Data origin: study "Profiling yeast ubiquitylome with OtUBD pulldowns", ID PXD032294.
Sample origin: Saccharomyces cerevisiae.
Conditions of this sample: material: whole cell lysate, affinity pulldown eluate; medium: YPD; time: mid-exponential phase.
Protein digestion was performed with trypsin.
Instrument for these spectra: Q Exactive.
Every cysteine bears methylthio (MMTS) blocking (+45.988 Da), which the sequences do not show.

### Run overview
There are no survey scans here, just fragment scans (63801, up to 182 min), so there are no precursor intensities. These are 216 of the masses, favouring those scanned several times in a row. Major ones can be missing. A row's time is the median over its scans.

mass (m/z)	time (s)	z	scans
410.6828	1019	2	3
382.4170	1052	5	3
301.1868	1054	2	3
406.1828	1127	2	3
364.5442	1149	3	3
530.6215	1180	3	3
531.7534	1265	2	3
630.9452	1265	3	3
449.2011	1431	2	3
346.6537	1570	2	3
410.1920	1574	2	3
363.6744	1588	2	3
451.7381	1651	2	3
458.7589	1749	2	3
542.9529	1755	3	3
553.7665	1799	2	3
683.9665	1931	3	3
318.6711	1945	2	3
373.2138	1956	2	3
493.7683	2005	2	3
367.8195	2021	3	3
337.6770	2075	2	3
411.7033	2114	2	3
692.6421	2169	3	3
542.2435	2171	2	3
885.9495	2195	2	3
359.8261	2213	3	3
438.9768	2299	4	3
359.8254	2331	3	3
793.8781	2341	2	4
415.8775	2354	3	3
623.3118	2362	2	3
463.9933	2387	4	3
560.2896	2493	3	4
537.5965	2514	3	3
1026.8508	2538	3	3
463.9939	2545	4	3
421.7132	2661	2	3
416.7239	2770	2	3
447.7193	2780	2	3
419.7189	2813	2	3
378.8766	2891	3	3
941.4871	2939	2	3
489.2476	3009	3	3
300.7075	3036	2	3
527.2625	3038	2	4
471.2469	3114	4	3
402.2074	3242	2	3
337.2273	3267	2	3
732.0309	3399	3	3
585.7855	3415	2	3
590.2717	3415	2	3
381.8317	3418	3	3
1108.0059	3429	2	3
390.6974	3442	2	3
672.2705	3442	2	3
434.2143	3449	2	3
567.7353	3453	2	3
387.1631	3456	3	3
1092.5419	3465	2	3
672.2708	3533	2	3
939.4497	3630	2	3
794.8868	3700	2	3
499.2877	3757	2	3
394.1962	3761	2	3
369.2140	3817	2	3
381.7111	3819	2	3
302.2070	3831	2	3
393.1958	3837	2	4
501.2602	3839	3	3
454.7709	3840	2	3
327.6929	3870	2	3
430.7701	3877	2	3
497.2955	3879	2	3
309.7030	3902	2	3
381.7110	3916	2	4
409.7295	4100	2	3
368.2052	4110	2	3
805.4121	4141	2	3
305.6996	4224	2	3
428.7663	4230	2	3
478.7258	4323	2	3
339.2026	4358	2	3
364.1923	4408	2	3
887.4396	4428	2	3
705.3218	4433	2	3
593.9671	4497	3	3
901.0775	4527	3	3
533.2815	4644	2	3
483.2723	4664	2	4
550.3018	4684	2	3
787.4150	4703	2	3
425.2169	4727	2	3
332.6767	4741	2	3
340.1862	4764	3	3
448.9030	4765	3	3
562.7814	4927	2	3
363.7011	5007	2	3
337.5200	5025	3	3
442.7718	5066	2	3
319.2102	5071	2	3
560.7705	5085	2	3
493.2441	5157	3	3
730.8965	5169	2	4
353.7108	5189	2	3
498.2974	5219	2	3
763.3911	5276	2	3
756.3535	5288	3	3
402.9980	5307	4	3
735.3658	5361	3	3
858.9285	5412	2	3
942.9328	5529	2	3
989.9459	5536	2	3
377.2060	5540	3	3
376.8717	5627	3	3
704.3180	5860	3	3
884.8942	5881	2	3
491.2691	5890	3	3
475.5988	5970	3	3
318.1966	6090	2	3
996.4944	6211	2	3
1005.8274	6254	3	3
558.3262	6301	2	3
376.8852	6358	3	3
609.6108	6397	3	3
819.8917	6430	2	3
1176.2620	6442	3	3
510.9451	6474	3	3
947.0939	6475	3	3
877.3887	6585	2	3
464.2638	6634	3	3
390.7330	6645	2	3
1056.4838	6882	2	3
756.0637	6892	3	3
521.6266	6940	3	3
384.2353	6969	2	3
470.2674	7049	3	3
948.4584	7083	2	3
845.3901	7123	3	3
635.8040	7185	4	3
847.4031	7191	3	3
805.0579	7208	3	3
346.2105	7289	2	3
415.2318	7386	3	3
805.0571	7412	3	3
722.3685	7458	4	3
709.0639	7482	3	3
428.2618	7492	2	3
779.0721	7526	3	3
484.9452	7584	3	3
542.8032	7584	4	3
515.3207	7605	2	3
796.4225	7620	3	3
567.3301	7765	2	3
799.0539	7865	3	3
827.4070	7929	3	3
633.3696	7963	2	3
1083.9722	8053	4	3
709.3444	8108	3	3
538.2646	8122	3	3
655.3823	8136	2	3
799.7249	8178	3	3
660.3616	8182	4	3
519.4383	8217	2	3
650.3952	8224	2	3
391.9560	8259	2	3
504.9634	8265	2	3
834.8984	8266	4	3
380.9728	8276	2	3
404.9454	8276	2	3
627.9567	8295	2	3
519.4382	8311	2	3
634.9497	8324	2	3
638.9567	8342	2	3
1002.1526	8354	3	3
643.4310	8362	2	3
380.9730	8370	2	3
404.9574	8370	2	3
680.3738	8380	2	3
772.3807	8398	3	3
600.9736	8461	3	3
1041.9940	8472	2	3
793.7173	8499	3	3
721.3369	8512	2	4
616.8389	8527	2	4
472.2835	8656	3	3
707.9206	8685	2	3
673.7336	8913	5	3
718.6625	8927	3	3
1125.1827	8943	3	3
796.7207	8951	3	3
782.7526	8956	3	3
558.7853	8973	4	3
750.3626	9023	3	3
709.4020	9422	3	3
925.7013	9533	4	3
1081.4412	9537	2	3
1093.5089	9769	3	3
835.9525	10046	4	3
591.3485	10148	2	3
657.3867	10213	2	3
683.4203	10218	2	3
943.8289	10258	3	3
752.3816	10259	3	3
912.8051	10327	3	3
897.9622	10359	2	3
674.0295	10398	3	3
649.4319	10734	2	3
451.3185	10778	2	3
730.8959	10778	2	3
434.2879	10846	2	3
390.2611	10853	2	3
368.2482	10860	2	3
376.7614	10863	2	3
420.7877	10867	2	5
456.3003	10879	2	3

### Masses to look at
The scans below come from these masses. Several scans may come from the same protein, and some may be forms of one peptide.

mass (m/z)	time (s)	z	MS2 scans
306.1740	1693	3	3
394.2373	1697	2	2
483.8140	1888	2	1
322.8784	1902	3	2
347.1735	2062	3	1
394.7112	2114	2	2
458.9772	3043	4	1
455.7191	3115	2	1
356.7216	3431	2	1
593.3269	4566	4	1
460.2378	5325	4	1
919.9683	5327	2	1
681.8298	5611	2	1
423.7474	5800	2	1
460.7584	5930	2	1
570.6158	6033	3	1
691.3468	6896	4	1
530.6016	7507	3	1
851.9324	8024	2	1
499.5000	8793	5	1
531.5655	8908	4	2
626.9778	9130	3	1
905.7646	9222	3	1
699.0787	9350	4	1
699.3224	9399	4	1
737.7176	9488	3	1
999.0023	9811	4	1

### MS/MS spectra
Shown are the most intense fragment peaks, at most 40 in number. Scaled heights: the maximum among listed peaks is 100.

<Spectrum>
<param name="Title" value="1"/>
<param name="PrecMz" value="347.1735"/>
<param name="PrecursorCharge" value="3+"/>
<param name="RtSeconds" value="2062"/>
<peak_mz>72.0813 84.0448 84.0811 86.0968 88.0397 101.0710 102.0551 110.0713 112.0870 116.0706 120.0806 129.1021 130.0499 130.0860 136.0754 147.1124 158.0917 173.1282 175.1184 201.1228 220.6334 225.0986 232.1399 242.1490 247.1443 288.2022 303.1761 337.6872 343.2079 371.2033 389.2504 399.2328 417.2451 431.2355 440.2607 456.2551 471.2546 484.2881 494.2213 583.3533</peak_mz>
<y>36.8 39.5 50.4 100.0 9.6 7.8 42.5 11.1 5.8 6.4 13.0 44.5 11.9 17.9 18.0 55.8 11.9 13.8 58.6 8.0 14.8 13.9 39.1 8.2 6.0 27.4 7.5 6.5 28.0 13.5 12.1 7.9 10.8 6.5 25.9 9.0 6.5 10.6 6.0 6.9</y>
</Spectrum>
Sequence: KYSDEELR
Posterior probability: 0.98
Protein: V-type proton ATPase subunit H (VMA13, P41807)
Annotation: 84.0448 E-H2O immonium | 84.0811 K-NH3 immonium | 86.0968 L/I immonium | 88.0397 D immonium | 102.0551 E immonium | 112.0870 R-NH3 immonium | 136.0754 Y immonium | 158.0917 y1-NH3 | 175.1184 y1 | 288.2022 y2 | 399.2328 y3-H2O | 417.2451 y3 | 494.2213 b4

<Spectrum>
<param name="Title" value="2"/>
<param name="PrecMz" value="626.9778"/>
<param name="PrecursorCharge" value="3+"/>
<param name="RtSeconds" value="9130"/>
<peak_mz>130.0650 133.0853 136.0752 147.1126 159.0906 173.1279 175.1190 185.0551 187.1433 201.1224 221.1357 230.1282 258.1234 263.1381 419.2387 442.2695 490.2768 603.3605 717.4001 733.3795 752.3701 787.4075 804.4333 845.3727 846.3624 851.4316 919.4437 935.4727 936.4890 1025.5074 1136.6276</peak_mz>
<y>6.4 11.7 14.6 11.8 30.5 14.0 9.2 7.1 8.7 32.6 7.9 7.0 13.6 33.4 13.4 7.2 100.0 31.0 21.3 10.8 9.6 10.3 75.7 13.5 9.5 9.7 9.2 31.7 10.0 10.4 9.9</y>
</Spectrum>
Sequence: no confident match

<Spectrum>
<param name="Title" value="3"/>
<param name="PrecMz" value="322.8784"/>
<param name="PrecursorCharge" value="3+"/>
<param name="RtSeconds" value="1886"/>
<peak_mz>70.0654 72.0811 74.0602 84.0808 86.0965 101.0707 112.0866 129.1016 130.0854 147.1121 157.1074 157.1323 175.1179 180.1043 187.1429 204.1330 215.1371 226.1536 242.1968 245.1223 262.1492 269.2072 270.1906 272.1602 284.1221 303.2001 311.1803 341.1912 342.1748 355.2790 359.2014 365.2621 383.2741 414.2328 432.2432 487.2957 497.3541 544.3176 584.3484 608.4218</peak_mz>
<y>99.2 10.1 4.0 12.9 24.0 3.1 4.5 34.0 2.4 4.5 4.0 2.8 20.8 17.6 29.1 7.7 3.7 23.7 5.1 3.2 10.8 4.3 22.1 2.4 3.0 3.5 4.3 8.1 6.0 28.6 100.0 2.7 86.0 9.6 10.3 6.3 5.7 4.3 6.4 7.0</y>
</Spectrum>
Sequence: RILPKPSR
Posterior probability: 0.99
Protein: Small ribosomal subunit protein eS7A (RPS7A, P26786) (or a close relative)
Annotation: 70.0654 P immonium | 84.0808 K-NH3 immonium | 86.0965 L/I immonium | 112.0866 R-NH3 immonium | 157.1074 y1-H2O | 175.1179 y1 | 180.1043 y3^2 | 226.1536 internal PK | 242.1968 a2 | 245.1223 y2-NH3 | 262.1492 y2 | 270.1906 b2 | 341.1912 y3-H2O | 342.1748 y3-NH3 | 355.2790 a3 | 359.2014 y3 | 365.2621 b3-H2O | 383.2741 b3 | 487.2957 y4 | 584.3484 y5 | 608.4218 b5

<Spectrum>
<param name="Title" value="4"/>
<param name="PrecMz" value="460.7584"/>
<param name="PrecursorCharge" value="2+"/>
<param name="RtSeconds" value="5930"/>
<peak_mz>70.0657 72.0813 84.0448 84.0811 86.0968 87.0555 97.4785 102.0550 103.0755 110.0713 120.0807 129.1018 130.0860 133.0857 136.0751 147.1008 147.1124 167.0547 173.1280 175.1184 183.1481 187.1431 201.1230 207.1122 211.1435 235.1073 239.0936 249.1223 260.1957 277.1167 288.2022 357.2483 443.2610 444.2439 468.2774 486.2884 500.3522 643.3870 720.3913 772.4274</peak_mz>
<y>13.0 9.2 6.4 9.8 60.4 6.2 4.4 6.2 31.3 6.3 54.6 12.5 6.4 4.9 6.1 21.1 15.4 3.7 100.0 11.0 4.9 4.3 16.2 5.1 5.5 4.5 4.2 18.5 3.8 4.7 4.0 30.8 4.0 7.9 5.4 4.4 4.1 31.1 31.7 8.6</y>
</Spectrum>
Sequence: SLSFEPLK
Posterior probability: 0.99
Protein: Regulator of Ty1 transposition protein 107 (RTT107, P38850)
Annotation: 70.0657 P immonium | 84.0448 E-H2O immonium | 84.0811 K-NH3 immonium | 86.0968 L/I immonium | 102.0550 E immonium | 120.0807 F immonium | 129.1018 y1-H2O | 130.0860 y1-NH3 | 147.1124 y1 | 173.1280 a2 | 183.1481 internal PL-CO | 201.1230 b2 | 207.1122 internal SF-CO | 211.1435 internal PL | 235.1073 internal SF | 249.1223 internal FE-CO | 260.1957 y2 | 277.1167 internal FE | 357.2483 y3 | 468.2774 y4-H2O | 486.2884 y4 | 720.3913 y6

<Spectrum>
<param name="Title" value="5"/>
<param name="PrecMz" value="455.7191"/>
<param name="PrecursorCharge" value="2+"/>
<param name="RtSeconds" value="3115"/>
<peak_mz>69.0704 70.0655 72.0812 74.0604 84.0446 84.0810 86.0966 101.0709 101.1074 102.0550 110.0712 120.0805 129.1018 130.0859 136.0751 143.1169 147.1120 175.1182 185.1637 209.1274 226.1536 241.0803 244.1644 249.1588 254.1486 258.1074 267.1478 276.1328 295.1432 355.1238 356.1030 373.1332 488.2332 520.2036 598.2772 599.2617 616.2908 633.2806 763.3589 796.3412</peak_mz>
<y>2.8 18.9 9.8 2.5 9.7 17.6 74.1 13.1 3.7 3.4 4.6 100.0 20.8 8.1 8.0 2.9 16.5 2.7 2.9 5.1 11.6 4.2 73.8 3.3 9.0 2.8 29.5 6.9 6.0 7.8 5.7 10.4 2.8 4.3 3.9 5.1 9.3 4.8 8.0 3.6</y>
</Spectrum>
Sequence: FFQEDPK
Posterior probability: 0.99
Protein: V-type proton ATPase subunit H (VMA13, P41807)
Annotation: 70.0655 P immonium | 84.0446 E-H2O immonium | 84.0810 K-NH3 immonium | 101.0709 Q immonium | 101.1074 K immonium | 102.0550 E immonium | 120.0805 F immonium | 129.1018 y1-H2O | 130.0859 y1-NH3 | 147.1120 y1 | 226.1536 y2-H2O | 244.1644 y2 | 258.1074 internal QE | 267.1478 a2 | 276.1328 internal FQ | 295.1432 b2 | 355.1238 internal QED-H2O | 373.1332 internal QED | 488.2332 y4 | 520.2036 internal FQED | 598.2772 y5-H2O | 599.2617 y5-NH3 | 616.2908 y5 | 763.3589 y6

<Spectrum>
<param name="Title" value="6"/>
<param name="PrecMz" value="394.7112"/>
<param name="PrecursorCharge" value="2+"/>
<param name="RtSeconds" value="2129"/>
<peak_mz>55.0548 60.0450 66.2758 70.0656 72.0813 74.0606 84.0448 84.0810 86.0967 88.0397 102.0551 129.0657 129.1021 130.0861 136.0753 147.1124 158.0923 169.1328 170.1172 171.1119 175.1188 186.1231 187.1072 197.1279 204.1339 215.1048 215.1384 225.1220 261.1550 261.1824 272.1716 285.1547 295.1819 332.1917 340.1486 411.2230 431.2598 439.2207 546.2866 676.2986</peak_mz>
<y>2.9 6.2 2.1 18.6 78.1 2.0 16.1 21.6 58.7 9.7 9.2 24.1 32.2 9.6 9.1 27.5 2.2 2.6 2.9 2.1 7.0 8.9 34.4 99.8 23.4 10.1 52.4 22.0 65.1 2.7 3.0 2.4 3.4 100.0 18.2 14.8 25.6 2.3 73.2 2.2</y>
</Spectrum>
Sequence: EIDVAGGK
Posterior probability: 0.99
Protein: Small ribosomal subunit protein eS7A (RPS7A, P26786)
Annotation: 72.0813 V immonium | 84.0448 E-H2O immonium | 84.0810 K-NH3 immonium | 86.0967 L/I immonium | 88.0397 D immonium | 102.0551 a1 | 129.0657 internal AG | 129.1021 y1-H2O | 130.0861 y1-NH3 | 147.1124 y1 | 171.1119 internal VA | 186.1231 y2-H2O | 187.1072 y2-NH3 | 204.1339 y2 | 215.1384 a2 | 225.1220 b2-H2O | 261.1550 y3 | 285.1547 internal VAGG | 332.1917 y4 | 340.1486 b3-H2O | 431.2598 y5 | 439.2207 b4-H2O | 546.2866 y6

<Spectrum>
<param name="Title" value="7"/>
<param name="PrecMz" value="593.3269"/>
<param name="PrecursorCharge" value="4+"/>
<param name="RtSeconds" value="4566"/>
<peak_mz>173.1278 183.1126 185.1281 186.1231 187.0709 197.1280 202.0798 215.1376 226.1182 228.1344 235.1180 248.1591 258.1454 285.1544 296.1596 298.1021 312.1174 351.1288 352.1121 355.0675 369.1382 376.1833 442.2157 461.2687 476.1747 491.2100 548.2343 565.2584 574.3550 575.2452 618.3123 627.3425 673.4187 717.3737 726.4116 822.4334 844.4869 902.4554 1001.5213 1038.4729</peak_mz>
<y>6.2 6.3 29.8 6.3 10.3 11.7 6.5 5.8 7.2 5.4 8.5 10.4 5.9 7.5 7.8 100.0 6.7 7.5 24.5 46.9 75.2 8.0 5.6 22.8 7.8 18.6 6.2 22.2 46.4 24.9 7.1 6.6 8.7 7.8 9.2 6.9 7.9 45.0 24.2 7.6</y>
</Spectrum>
Sequence: LKSNPSVPHLHDAQGNVINVTK via the M+2 peak
Posterior probability: 0.90
Protein: Pyruvate carboxylase 2 (PYC2, P32327) (or a close relative)
Annotation: 248.1591 y2 | 461.2687 y4 | 574.3550 y5 | 627.3425 b6 | 673.4187 y6 | 726.4116 b7 | 844.4869 y8

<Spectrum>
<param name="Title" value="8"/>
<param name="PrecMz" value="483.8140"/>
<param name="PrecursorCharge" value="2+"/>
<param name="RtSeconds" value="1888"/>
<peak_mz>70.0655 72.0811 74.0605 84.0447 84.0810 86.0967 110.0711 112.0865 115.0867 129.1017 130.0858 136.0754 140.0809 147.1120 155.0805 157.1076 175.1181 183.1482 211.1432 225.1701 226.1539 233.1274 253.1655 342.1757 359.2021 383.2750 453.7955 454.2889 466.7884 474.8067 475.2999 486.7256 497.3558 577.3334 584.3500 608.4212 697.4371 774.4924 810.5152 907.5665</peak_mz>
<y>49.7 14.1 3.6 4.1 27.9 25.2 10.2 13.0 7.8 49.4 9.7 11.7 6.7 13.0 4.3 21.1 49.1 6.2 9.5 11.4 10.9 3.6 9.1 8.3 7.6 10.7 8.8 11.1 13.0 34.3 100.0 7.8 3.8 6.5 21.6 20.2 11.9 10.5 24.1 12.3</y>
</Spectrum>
The same neutral mass as scan 3, in a different charge state and at about the same time. Shared peaks include that scan's b3, b5, y1, y3 and y5.
Sequence: RILPKPSR
Posterior probability: 0.99
Protein: Small ribosomal subunit protein eS7A (RPS7A, P26786) (or a close relative)
Annotation: 70.0655 P immonium | 84.0810 K-NH3 immonium | 86.0967 L/I immonium | 112.0865 R-NH3 immonium | 157.1076 y1-H2O | 175.1181 y1 | 183.1482 internal LP-CO | 211.1432 internal LP | 226.1539 internal PK | 253.1655 b2-NH3 | 342.1757 y3-NH3 | 359.2021 y3 | 383.2750 b3 | 474.8067 precursor-H2O^2 | 475.2999 precursor-NH3^2 | 584.3500 y5 | 608.4212 b5 | 697.4371 y6 | 774.4924 b7-H2O | 810.5152 y7

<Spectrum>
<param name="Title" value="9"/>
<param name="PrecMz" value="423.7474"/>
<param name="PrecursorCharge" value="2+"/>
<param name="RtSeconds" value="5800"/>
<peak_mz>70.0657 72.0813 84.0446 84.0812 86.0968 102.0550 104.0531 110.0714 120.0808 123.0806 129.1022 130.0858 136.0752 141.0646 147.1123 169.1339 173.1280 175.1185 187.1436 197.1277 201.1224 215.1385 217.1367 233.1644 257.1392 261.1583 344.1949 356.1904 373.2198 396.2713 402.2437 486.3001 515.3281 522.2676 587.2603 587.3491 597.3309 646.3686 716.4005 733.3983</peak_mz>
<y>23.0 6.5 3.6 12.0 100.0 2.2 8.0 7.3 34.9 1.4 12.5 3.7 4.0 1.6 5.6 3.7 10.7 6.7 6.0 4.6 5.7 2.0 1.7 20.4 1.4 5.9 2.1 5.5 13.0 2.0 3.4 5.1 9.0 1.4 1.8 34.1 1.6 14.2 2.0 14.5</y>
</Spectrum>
Sequence: LSMLNIR
Posterior probability: 0.98
Protein: Ubiquitin fusion degradation protein 1 (UFD1, P53044)
Annotation: 86.0968 L/I immonium | 104.0531 M immonium | 173.1280 a2 | 175.1185 y1 | 201.1224 b2 | 402.2437 y3 | 515.3281 y4 | 646.3686 y5 | 733.3983 y6

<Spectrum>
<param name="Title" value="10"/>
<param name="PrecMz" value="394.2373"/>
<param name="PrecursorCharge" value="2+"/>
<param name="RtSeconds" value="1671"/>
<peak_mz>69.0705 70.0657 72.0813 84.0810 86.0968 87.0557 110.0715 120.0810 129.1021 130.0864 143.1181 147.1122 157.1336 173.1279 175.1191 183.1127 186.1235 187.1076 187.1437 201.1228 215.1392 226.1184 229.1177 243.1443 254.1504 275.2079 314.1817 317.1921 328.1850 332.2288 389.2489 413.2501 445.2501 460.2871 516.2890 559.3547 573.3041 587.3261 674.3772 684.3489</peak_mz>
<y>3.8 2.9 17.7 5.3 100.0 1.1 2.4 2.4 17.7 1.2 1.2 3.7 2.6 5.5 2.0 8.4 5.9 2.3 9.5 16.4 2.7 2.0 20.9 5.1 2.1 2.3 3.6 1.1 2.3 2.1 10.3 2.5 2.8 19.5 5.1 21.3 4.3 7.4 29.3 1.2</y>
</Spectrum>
Sequence: IDVAGGKK
Posterior probability: 0.99
Protein: Small ribosomal subunit protein eS7A (RPS7A, P26786)
Annotation: 72.0813 V immonium | 84.0810 K-NH3 immonium | 86.0968 L/I immonium | 129.1021 y1-H2O | 130.0864 y1-NH3 | 147.1122 y1 | 186.1235 internal GK | 201.1228 a2 | 229.1177 b2 | 243.1443 internal GGK | 275.2079 y2 | 314.1817 internal AGGK | 328.1850 b3 | 332.2288 y3 | 389.2489 y4 | 460.2871 y5 | 559.3547 y6 | 674.3772 y7

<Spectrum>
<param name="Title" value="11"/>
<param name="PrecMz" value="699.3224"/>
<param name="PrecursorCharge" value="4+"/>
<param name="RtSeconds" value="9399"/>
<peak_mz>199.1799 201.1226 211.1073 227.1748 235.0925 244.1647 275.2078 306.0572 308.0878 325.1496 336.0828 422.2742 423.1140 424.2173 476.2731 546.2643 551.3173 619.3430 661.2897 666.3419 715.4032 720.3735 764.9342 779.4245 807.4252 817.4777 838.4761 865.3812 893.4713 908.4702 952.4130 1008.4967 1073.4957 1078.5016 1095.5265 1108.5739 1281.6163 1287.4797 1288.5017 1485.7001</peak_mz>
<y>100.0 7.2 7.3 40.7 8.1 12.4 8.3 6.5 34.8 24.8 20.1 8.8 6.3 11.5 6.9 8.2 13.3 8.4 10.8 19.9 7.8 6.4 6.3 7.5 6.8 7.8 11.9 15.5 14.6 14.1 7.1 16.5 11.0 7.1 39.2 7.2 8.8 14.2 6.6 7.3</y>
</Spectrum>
Sequence: LLCWSPPHVDN[Deamidated]GFWSDNIDEFKK
Posterior probability: 0.85
Protein: V-type proton ATPase subunit H (VMA13, P41807)
Annotation: 199.1799 a2 | 227.1748 b2 | 275.2078 y2 | 308.0878 internal CW-CO | 336.0828 internal CW | 422.2742 y3 | 423.1140 internal CWS | 546.2643 internal PPHVD | 551.3173 y4 | 661.2897 internal PPHVDN[Deamidated] | 666.3419 y5 | 779.4245 y6 | 893.4713 y7 | 1008.4967 y8 | 1073.4957 y18^2 | 1078.5016 y9-NH3 | 1095.5265 y9 | 1281.6163 y10 | 1485.7001 y12

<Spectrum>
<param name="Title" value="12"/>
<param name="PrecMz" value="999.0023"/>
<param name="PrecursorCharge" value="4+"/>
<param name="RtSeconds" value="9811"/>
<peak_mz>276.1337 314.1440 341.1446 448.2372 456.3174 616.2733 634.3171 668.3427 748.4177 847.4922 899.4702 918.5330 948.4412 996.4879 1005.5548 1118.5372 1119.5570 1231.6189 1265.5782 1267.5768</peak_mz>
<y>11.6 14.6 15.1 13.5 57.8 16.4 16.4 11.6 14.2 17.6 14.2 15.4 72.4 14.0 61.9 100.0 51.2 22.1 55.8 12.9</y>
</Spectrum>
Sequence: GPDPEVYQHEIPGGQLTNLLFQAQQLGLGEQWAETK via the M+1 peak
Posterior probability: 0.55
Protein: Pyruvate carboxylase 2 (PYC2, P32327) (or a close relative), if the peptide is right
Annotation: 276.1337 internal FQ | 448.2372 y4 | 634.3171 y5 | 948.4412 y8 | 1118.5372 y10 | 1231.6189 y11 | 1265.5782 b11

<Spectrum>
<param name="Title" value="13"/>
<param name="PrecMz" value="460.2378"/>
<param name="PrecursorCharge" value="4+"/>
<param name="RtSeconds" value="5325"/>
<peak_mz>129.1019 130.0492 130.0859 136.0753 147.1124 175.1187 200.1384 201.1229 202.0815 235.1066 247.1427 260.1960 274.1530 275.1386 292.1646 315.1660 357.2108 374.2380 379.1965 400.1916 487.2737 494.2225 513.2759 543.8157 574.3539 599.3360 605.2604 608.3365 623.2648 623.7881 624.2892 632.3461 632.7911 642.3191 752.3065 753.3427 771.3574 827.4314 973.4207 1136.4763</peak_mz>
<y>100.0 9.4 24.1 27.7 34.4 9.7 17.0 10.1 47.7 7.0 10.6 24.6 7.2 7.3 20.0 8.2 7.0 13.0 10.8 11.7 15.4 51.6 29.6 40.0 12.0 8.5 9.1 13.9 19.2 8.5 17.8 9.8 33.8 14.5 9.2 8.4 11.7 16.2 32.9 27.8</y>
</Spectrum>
Sequence: KYSDEELRQDISNLK
Posterior probability: 0.99
Protein: V-type proton ATPase subunit H (VMA13, P41807)
Annotation: 129.1019 y1-H2O | 130.0859 y1-NH3 | 136.0753 Y immonium | 147.1124 y1 | 201.1229 internal IS | 202.0815 internal SN | 260.1960 y2 | 274.1530 b2-H2O | 275.1386 b2-NH3 | 292.1646 b2 | 315.1660 internal ISN | 357.2108 y3-NH3 | 374.2380 y3 | 379.1965 b3 | 400.1916 internal RQD | 487.2737 y8^2 | 494.2225 b4 | 513.2759 internal LRQD | 543.8157 y9^2 | 574.3539 y5 | 599.3360 y10-H2O^2 | 605.2604 b5-H2O | 608.3365 y10^2 | 623.2648 b5 | 623.7881 b10-H2O^2 | 632.7911 b10^2 | 752.3065 b6

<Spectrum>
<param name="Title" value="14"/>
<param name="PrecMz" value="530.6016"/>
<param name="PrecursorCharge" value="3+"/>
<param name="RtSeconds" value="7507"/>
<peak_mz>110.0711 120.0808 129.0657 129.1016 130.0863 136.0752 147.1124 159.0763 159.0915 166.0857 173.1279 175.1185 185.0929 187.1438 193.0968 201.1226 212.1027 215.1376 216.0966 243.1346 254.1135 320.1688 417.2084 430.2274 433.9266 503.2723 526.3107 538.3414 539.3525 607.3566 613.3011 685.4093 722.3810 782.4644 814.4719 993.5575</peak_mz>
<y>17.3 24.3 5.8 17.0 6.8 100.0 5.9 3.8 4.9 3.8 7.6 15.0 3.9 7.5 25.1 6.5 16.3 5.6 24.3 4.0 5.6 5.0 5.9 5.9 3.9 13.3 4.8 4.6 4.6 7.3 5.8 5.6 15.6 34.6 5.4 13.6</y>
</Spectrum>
Sequence: TNMYSPNPFHLLR
Posterior probability: 0.99
Protein: Regulator of Ty1 transposition protein 107 (RTT107, P38850)
Annotation: 110.0711 H immonium | 120.0808 F immonium | 136.0752 Y immonium | 175.1185 y1 | 185.0929 internal SP | 212.1027 internal PN | 216.0966 b2 | 538.3414 y4 | 685.4093 y5 | 782.4644 y6 | 993.5575 y8

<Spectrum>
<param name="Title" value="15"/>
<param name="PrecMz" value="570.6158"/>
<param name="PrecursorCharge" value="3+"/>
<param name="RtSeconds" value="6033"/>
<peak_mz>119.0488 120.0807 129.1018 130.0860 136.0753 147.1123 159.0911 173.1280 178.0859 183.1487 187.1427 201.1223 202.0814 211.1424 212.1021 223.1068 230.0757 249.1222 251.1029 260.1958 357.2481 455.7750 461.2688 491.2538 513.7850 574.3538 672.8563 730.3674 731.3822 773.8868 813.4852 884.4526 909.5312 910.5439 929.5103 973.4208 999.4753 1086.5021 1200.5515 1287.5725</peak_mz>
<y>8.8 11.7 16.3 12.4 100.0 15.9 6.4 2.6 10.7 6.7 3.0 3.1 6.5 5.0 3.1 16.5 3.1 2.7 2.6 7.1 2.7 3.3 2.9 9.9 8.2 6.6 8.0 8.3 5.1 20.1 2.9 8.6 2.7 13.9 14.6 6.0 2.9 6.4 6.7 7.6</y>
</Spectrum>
Relative to scan 13, the neutral mass is about 128.10 Da lighter. Shared peaks include that scan's y1, y2 and y5. Shifted by that mass: that scan's b3 to 251.1029 (b2 here).
Sequence: YSDEELRQDISNLK
Posterior probability: 0.99
Protein: V-type proton ATPase subunit H (VMA13, P41807)
Annotation: 129.1018 y1-H2O | 130.0860 y1-NH3 | 136.0753 Y immonium | 147.1123 y1 | 173.1280 internal IS-CO | 201.1223 internal IS | 202.0814 internal SN | 223.1068 a2 | 251.1029 b2 | 260.1958 y2 | 461.2688 y4 | 574.3538 y5 | 672.8563 y11^2 | 730.3674 y12^2 | 773.8868 y13^2

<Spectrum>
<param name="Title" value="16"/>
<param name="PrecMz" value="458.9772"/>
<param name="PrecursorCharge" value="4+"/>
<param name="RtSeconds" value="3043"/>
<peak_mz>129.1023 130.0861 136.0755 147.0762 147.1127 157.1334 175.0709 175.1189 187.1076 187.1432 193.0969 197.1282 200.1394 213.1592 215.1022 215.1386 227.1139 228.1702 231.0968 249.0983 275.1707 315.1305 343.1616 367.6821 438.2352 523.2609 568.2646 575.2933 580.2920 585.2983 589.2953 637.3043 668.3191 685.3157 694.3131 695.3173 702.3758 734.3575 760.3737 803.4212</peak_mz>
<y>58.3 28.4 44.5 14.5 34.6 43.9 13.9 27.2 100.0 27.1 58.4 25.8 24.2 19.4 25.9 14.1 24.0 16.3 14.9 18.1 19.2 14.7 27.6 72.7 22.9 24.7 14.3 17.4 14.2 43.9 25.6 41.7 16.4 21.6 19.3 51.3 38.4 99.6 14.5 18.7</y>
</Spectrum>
Sequence: KNIGDGLSSSNNAHSGFK
Posterior probability: 0.90
Protein: V-type proton ATPase subunit H (VMA13, P41807)
Annotation: 129.1023 y1-H2O | 130.0861 y1-NH3 | 147.1127 y1 | 438.2352 y4 | 568.2646 y11^2 | 575.2933 y5 | 585.2983 b6 | 760.3737 y7

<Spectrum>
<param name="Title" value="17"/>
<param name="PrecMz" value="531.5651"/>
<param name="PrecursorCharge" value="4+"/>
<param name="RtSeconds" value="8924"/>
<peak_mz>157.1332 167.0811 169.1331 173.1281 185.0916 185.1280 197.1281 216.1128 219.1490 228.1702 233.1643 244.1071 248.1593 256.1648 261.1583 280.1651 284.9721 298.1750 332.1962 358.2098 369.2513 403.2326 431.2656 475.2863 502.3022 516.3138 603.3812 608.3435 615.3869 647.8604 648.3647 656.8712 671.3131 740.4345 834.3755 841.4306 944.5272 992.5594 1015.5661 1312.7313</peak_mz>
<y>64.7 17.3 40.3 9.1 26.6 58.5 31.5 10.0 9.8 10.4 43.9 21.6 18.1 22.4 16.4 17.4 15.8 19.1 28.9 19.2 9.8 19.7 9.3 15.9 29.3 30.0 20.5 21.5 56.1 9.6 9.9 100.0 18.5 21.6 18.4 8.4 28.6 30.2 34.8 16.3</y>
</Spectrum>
Sequence: ALAIFVPVPSLAGFHKVQTK
Posterior probability: 0.99
Protein: Small ribosomal subunit protein eS7A (RPS7A, P26786)
Annotation: 157.1332 a2 | 167.0811 internal PS-H2O | 169.1331 internal VP-CO | 185.0916 internal PS | 185.1280 b2 | 197.1281 internal VP | 228.1702 a3 | 233.1643 internal IF-CO | 248.1593 y2 | 256.1648 b3 | 261.1583 internal IF | 280.1651 internal PSL-H2O | 298.1750 internal PSL | 332.1962 internal AIF | 358.2098 y3-H2O | 369.2513 b4 | 431.2656 internal AIFV | 475.2863 y4 | 516.3138 b5 | 603.3812 y5 | 608.3435 y11^2 | 615.3869 b6 | 647.8604 y12-H2O^2 | 648.3647 y12-H2O^2 iso1 | 656.8712 y12^2 | 740.4345 y6 | 944.5272 y8 | 1015.5661 y9 | 1312.7313 y12

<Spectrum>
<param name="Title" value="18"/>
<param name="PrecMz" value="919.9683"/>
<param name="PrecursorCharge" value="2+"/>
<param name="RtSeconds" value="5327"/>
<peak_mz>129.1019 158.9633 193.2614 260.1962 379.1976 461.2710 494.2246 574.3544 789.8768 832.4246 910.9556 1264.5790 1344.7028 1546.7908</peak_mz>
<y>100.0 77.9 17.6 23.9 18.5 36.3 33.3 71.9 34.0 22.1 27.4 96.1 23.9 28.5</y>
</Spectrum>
Sequence: KYSDEELRQDISNLK via the M+1 peak
Posterior probability: 0.90
Protein: V-type proton ATPase subunit H (VMA13, P41807)
Annotation: 129.1019 y1-H2O | 260.1962 y2 | 379.1976 b3 | 461.2710 y4 | 494.2246 b4 | 574.3544 y5 | 789.8768 b13^2 | 910.9556 precursor-NH3^2 | 1264.5790 b10 | 1344.7028 y11

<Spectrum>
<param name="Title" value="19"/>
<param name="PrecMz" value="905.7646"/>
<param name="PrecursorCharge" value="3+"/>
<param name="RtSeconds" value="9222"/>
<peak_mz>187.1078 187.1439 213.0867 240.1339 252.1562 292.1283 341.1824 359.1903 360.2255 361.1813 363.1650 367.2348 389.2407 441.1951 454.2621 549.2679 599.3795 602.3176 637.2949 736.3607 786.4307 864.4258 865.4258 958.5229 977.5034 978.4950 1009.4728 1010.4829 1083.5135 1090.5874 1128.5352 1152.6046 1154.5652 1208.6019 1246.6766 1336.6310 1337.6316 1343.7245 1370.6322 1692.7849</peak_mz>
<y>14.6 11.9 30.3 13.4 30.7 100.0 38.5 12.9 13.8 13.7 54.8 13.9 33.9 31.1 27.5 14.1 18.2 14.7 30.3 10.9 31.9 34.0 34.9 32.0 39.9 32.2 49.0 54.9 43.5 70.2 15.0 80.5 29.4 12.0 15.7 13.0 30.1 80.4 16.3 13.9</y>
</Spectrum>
Sequence: SVYQAFPDIDCYIGHSANSPILEK via the M+2 peak
Posterior probability: 0.90
Protein: Regulator of Ty1 transposition protein 107 (RTT107, P38850)
Annotation: 187.1078 b2 | 363.1650 internal YQA | 389.2407 y3 | 549.2679 b5 | 599.3795 y5 | 958.5229 y9 | 1009.4728 y18^2 | 1152.6046 y11 | 1692.7849 y15

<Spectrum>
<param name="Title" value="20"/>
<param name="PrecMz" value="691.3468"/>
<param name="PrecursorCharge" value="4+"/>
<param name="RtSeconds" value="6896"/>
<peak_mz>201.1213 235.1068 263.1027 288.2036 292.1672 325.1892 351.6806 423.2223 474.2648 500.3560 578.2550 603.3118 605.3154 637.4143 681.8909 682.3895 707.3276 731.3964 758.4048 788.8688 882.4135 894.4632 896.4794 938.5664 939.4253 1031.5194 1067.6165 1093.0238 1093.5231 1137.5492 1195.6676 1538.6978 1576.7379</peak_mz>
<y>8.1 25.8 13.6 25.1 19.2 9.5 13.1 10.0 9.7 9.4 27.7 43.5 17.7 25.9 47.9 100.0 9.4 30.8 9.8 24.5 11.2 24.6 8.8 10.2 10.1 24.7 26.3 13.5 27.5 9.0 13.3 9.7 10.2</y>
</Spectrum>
Sequence: KGTYKPPIDSVYEFDQYKEAIDR
Posterior probability: 0.90
Protein: Protein YIM1 (YIM1, P28625)
Annotation: 423.2223 internal PPID | 474.2648 y4 | 603.3118 y5 | 707.3276 y11^2 | 731.3964 y6 | 788.8688 y12^2 | 894.4632 y7 | 939.4253 y15^2 | 1093.0238 y18^2 | 1093.5231 y18^2 iso1 | 1137.5492 y9 | 1576.7379 y12

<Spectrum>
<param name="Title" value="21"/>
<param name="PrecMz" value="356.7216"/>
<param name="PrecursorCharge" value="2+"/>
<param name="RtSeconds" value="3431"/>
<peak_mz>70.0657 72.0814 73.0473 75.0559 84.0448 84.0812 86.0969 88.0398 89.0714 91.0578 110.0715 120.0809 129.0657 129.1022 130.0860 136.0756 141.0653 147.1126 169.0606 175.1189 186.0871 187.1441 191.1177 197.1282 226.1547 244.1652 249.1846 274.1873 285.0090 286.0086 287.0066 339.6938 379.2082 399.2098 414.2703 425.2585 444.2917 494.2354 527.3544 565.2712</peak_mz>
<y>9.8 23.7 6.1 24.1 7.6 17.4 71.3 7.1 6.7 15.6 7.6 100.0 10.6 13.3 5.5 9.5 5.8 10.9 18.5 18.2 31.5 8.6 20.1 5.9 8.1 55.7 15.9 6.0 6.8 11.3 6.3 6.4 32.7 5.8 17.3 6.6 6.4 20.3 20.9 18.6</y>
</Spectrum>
Sequence: GQIGLPK
Posterior probability: 0.95
Protein: Pyruvate carboxylase 2 (PYC2, P32327) (or a close relative)
Annotation: 70.0657 P immonium | 84.0448 Q-NH3 immonium | 84.0812 K-NH3 immonium | 86.0969 L/I immonium | 129.1022 y1-H2O | 130.0860 y1-NH3 | 147.1126 y1 | 169.0606 b2-NH3 | 186.0871 b2 | 226.1547 y2-H2O | 244.1652 y2 | 414.2703 y4 | 527.3544 y5

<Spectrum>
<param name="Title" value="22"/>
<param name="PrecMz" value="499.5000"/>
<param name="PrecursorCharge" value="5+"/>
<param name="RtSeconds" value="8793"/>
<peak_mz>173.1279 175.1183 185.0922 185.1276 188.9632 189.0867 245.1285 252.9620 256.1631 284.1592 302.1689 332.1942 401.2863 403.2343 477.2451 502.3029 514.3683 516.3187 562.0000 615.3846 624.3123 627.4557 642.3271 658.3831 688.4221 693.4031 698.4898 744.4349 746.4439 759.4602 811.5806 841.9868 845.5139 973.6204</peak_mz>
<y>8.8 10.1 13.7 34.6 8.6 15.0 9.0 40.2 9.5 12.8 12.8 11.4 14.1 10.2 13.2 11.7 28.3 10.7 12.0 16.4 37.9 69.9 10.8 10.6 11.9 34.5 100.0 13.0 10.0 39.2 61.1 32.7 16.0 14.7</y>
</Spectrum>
Relative to scan 17, this peptide measures about 370.23 Da heavier. Shared peaks include that scan's b2, b3, b5 and b6. Moved by the same mass, divided by the ion's charge: scan 17's y4 to 845.5139 (y7 here), y5 to 973.6204 (y8 here), y12^2 to 841.9868 (y15^2 here).
Sequence: ALAIFVPVPSLAGFHKVQTKLTR
Posterior probability: 0.90
Protein: Small ribosomal subunit protein eS7A (RPS7A, P26786)
Annotation: 175.1183 y1 | 185.1276 b2 | 256.1631 b3 | 284.1592 internal VPS | 332.1942 internal AIF | 516.3187 b5 | 615.3846 b6 | 693.4031 y12^2 | 746.4439 y6 | 841.9868 y15^2 | 845.5139 y7 | 973.6204 y8

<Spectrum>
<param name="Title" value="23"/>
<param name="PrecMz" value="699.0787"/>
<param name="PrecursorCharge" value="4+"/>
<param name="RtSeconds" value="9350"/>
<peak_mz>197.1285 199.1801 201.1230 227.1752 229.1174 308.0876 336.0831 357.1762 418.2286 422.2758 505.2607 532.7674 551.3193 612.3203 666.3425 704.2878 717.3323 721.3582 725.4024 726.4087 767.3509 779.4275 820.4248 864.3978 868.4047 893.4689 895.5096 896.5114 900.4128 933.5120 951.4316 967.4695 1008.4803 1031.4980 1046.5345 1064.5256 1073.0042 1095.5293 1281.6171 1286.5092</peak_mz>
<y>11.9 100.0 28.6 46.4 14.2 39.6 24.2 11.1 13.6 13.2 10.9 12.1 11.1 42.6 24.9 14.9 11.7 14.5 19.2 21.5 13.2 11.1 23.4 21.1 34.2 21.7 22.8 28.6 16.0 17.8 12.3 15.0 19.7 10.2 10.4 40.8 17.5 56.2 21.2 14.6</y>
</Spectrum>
Relative to scan 11, the neutral mass is about 0.97 Da lighter. Shared peaks include scan 11's b2, y3, y4, y5, y6, y7, y9 and y10. Moved by the same mass, divided by the ion's charge: scan 11's y18^2 to 1073.0042.
Sequence: LLCWSPPHVDNGFWSDNIDEFKK
Posterior probability: 0.90
Protein: V-type proton ATPase subunit H (VMA13, P41807)
Annotation: 199.1801 a2 | 227.1752 b2 | 422.2758 y3 | 551.3193 y4 | 666.3425 y5 | 779.4275 y6 | 893.4689 y7 | 1073.0042 y18^2 | 1095.5293 y9 | 1281.6171 y10

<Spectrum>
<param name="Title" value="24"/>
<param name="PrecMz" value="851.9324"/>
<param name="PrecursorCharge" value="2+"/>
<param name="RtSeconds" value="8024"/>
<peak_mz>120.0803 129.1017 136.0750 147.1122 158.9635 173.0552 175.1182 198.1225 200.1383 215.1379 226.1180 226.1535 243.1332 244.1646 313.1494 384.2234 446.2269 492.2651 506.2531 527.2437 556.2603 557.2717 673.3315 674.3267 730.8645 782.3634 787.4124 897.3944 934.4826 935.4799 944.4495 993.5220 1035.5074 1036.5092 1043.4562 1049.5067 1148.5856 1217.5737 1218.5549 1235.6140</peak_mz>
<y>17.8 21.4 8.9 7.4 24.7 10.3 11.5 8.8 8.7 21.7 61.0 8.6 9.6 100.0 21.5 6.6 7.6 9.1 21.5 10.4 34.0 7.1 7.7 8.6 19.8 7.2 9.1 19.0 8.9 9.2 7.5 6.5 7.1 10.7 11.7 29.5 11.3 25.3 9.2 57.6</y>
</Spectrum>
Sequence: LEPQSVDFLDISDPK
Posterior probability: 0.99
Protein: Ubiquitin fusion degradation protein 1 (UFD1, P53044)
Annotation: 120.0803 F immonium | 129.1017 y1-H2O | 147.1122 y1 | 198.1225 internal PQ-CO | 215.1379 a2 | 226.1180 internal PQ | 226.1535 y2-H2O | 243.1332 b2 | 244.1646 y2 | 313.1494 internal PQS | 446.2269 y4 | 527.2437 internal PQSVD | 673.3315 y12-H2O^2 | 674.3267 y6 | 730.8645 y13^2 | 787.4124 y7 | 934.4826 y8 | 935.4799 y8 iso1 | 1049.5067 y9 | 1148.5856 y10 | 1235.6140 y11

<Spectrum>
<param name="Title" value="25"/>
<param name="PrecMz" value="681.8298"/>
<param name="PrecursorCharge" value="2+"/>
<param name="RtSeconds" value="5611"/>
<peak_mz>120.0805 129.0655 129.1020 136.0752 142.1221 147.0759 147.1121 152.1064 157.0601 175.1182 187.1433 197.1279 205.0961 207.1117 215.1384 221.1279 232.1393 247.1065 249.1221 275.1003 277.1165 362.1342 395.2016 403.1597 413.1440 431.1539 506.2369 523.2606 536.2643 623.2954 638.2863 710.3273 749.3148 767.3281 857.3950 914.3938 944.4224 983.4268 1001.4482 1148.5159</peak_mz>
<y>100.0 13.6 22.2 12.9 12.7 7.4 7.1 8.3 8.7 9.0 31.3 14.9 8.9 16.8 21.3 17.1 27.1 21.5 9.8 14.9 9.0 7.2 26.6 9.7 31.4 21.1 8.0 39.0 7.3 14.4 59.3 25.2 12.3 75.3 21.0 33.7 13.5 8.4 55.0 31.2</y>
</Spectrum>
Sequence: LTFGSFSSSSTNK
Posterior probability: 0.99
Protein: Regulator of Ty1 transposition protein 107 (RTT107, P38850)
Annotation: 120.0805 F immonium | 129.1020 y1-H2O | 147.1121 y1 | 187.1433 a2 | 197.1279 b2-H2O | 215.1384 b2 | 536.2643 y5 | 623.2954 y6 | 710.3273 y7 | 857.3950 y8 | 944.4224 y9 | 1001.4482 b10 | 1148.5159 y11

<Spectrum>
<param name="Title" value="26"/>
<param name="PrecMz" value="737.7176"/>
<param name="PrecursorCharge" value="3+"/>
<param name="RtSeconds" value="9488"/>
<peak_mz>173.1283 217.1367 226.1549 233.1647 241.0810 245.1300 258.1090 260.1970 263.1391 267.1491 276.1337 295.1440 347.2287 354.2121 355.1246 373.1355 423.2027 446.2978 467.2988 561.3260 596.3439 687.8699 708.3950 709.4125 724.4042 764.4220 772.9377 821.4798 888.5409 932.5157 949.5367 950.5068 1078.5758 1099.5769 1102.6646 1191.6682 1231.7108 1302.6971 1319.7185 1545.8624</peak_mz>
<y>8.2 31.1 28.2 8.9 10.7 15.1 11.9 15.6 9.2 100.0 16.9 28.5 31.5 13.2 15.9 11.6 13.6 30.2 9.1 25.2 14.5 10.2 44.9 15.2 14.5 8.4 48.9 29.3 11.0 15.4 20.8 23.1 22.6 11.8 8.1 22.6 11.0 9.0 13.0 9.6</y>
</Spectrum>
Sequence: FFQEDPKQLEQLFDVSLK
Posterior probability: 0.99
Protein: V-type proton ATPase subunit H (VMA13, P41807)
Annotation: 226.1549 internal PK | 258.1090 internal QE | 260.1970 y2 | 267.1491 a2 | 276.1337 internal FQ | 295.1440 b2 | 347.2287 y3 | 354.2121 internal PKQ | 355.1246 internal QED-H2O | 373.1355 internal QED | 423.2027 b3 | 446.2978 y4 | 467.2988 internal PKQL | 561.3260 y5 | 596.3439 internal PKQLE | 708.3950 y6 | 724.4042 y12^2 | 764.4220 y13-NH3^2 | 772.9377 y13^2 | 821.4798 y7 | 932.5157 y8-NH3 | 949.5367 y8 | 1078.5758 y9 | 1191.6682 y10 | 1302.6971 y11-NH3 | 1319.7185 y11

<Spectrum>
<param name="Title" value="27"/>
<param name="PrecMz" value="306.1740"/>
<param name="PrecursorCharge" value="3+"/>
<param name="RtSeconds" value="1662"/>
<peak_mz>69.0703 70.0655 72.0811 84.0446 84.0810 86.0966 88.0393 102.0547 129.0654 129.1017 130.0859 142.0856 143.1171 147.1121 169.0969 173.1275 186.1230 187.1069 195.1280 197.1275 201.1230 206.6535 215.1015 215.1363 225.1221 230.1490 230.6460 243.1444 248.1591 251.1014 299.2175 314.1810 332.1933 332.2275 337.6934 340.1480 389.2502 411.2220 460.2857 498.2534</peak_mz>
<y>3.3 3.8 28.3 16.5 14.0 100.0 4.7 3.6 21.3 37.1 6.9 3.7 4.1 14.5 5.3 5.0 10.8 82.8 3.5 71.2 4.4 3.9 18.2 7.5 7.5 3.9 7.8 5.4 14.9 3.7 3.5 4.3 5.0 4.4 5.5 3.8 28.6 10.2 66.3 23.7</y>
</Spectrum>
Compared with scan 6, this peptide measures about 128.09 Da heavier. Shared peaks include scan 6's y1. Shifted by that mass: scan 6's y2 to 332.2275 (y3 here), y3 to 389.2502 (y4 here), y4 to 460.2857 (y5 here).
Sequence: EIDVAGGKK
Posterior probability: 0.99
Protein: Small ribosomal subunit protein eS7A (RPS7A, P26786)
Annotation: 72.0811 V immonium | 84.0446 E-H2O immonium | 84.0810 K-NH3 immonium | 86.0966 L/I immonium | 88.0393 D immonium | 102.0547 a1 | 129.0654 internal AG | 129.1017 y1-H2O | 130.0859 y1-NH3 | 147.1121 y1 | 186.1230 internal GK | 187.1069 internal DV-CO | 195.1280 y4^2 | 215.1015 internal DV | 215.1363 a2 | 225.1221 b2-H2O | 230.6460 y5^2 | 243.1444 internal GGK | 314.1810 internal AGGK | 332.2275 y3 | 337.6934 y7^2 | 340.1480 b3-H2O | 389.2502 y4 | 460.2857 y5

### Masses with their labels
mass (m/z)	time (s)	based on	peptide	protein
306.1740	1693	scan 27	EIDVAGGKK	RPS7A
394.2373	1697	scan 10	IDVAGGKK	RPS7A
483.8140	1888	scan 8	RILPKPSR	RPS7A (or a close relative)
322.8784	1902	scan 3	RILPKPSR	RPS7A (or a close relative)
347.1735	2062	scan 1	KYSDEELR	VMA13
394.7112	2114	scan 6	EIDVAGGK	RPS7A
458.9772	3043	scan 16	KNIGDGLSSSNNAHSGFK	VMA13
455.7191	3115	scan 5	FFQEDPK	VMA13
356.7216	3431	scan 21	GQIGLPK	PYC2 (or a close relative)
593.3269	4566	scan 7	LKSNPSVPHLHDAQGNVINVTK via the M+2 peak	PYC2 (or a close relative)
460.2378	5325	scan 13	KYSDEELRQDISNLK	VMA13
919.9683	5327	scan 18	KYSDEELRQDISNLK via the M+1 peak	VMA13
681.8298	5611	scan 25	LTFGSFSSSSTNK	RTT107
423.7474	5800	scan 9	LSMLNIR	UFD1
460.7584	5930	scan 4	SLSFEPLK	RTT107
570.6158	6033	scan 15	YSDEELRQDISNLK	VMA13
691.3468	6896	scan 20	KGTYKPPIDSVYEFDQYKEAIDR	YIM1
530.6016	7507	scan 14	TNMYSPNPFHLLR	RTT107
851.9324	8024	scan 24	LEPQSVDFLDISDPK	UFD1
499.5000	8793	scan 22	ALAIFVPVPSLAGFHKVQTKLTR	RPS7A
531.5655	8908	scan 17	ALAIFVPVPSLAGFHKVQTK	RPS7A
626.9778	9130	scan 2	unknown	-
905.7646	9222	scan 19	SVYQAFPDIDCYIGHSANSPILEK via the M+2 peak	RTT107
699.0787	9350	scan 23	LLCWSPPHVDNGFWSDNIDEFKK	VMA13
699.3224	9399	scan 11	LLCWSPPHVDN[Deamidated]GFWSDNIDEFKK	VMA13
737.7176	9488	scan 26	FFQEDPKQLEQLFDVSLK	VMA13
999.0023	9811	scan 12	GPDPEVYQHEIPGGQLTNLLFQAQQLGLGEQWAETK via the M+1 peak (uncertain)	PYC2 (or a close relative), if the peptide is right

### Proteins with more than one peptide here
- Scans 1, 5, 11, 13, 15, 16, 18, 23 and 26: 7 peptides of V-type proton ATPase subunit H (VMA13, P41807). These scans cover residues 54-71, 116-133, 329-343 and 367-389 of its 478 residues.
- Scans 3, 6, 8, 10, 17, 22 and 27: 6 peptides of Small ribosomal subunit protein eS7A (RPS7A, P26786). These scans cover residues 48-79 and 97-104 of its 190 residues. 1 of the peptides could also come from a close relative.
- Scans 4, 14, 19 and 25: 4 peptides of Regulator of Ty1 transposition protein 107 (RTT107, P38850). These scans cover residues 111-123, 180-192, 309-332 and 891-898 of its 1070 residues.
- Scans 7 and 21: 2 peptides of Pyruvate carboxylase 2 (PYC2, P32327). These scans cover residues 501-529 of its 1180 residues. Each could also come from a close relative. Scan 12 may belong here too.
- Scans 9 and 24: 2 peptides of Ubiquitin fusion degradation protein 1 (UFD1, P53044). These scans cover residues 58-64 and 127-141 of its 361 residues.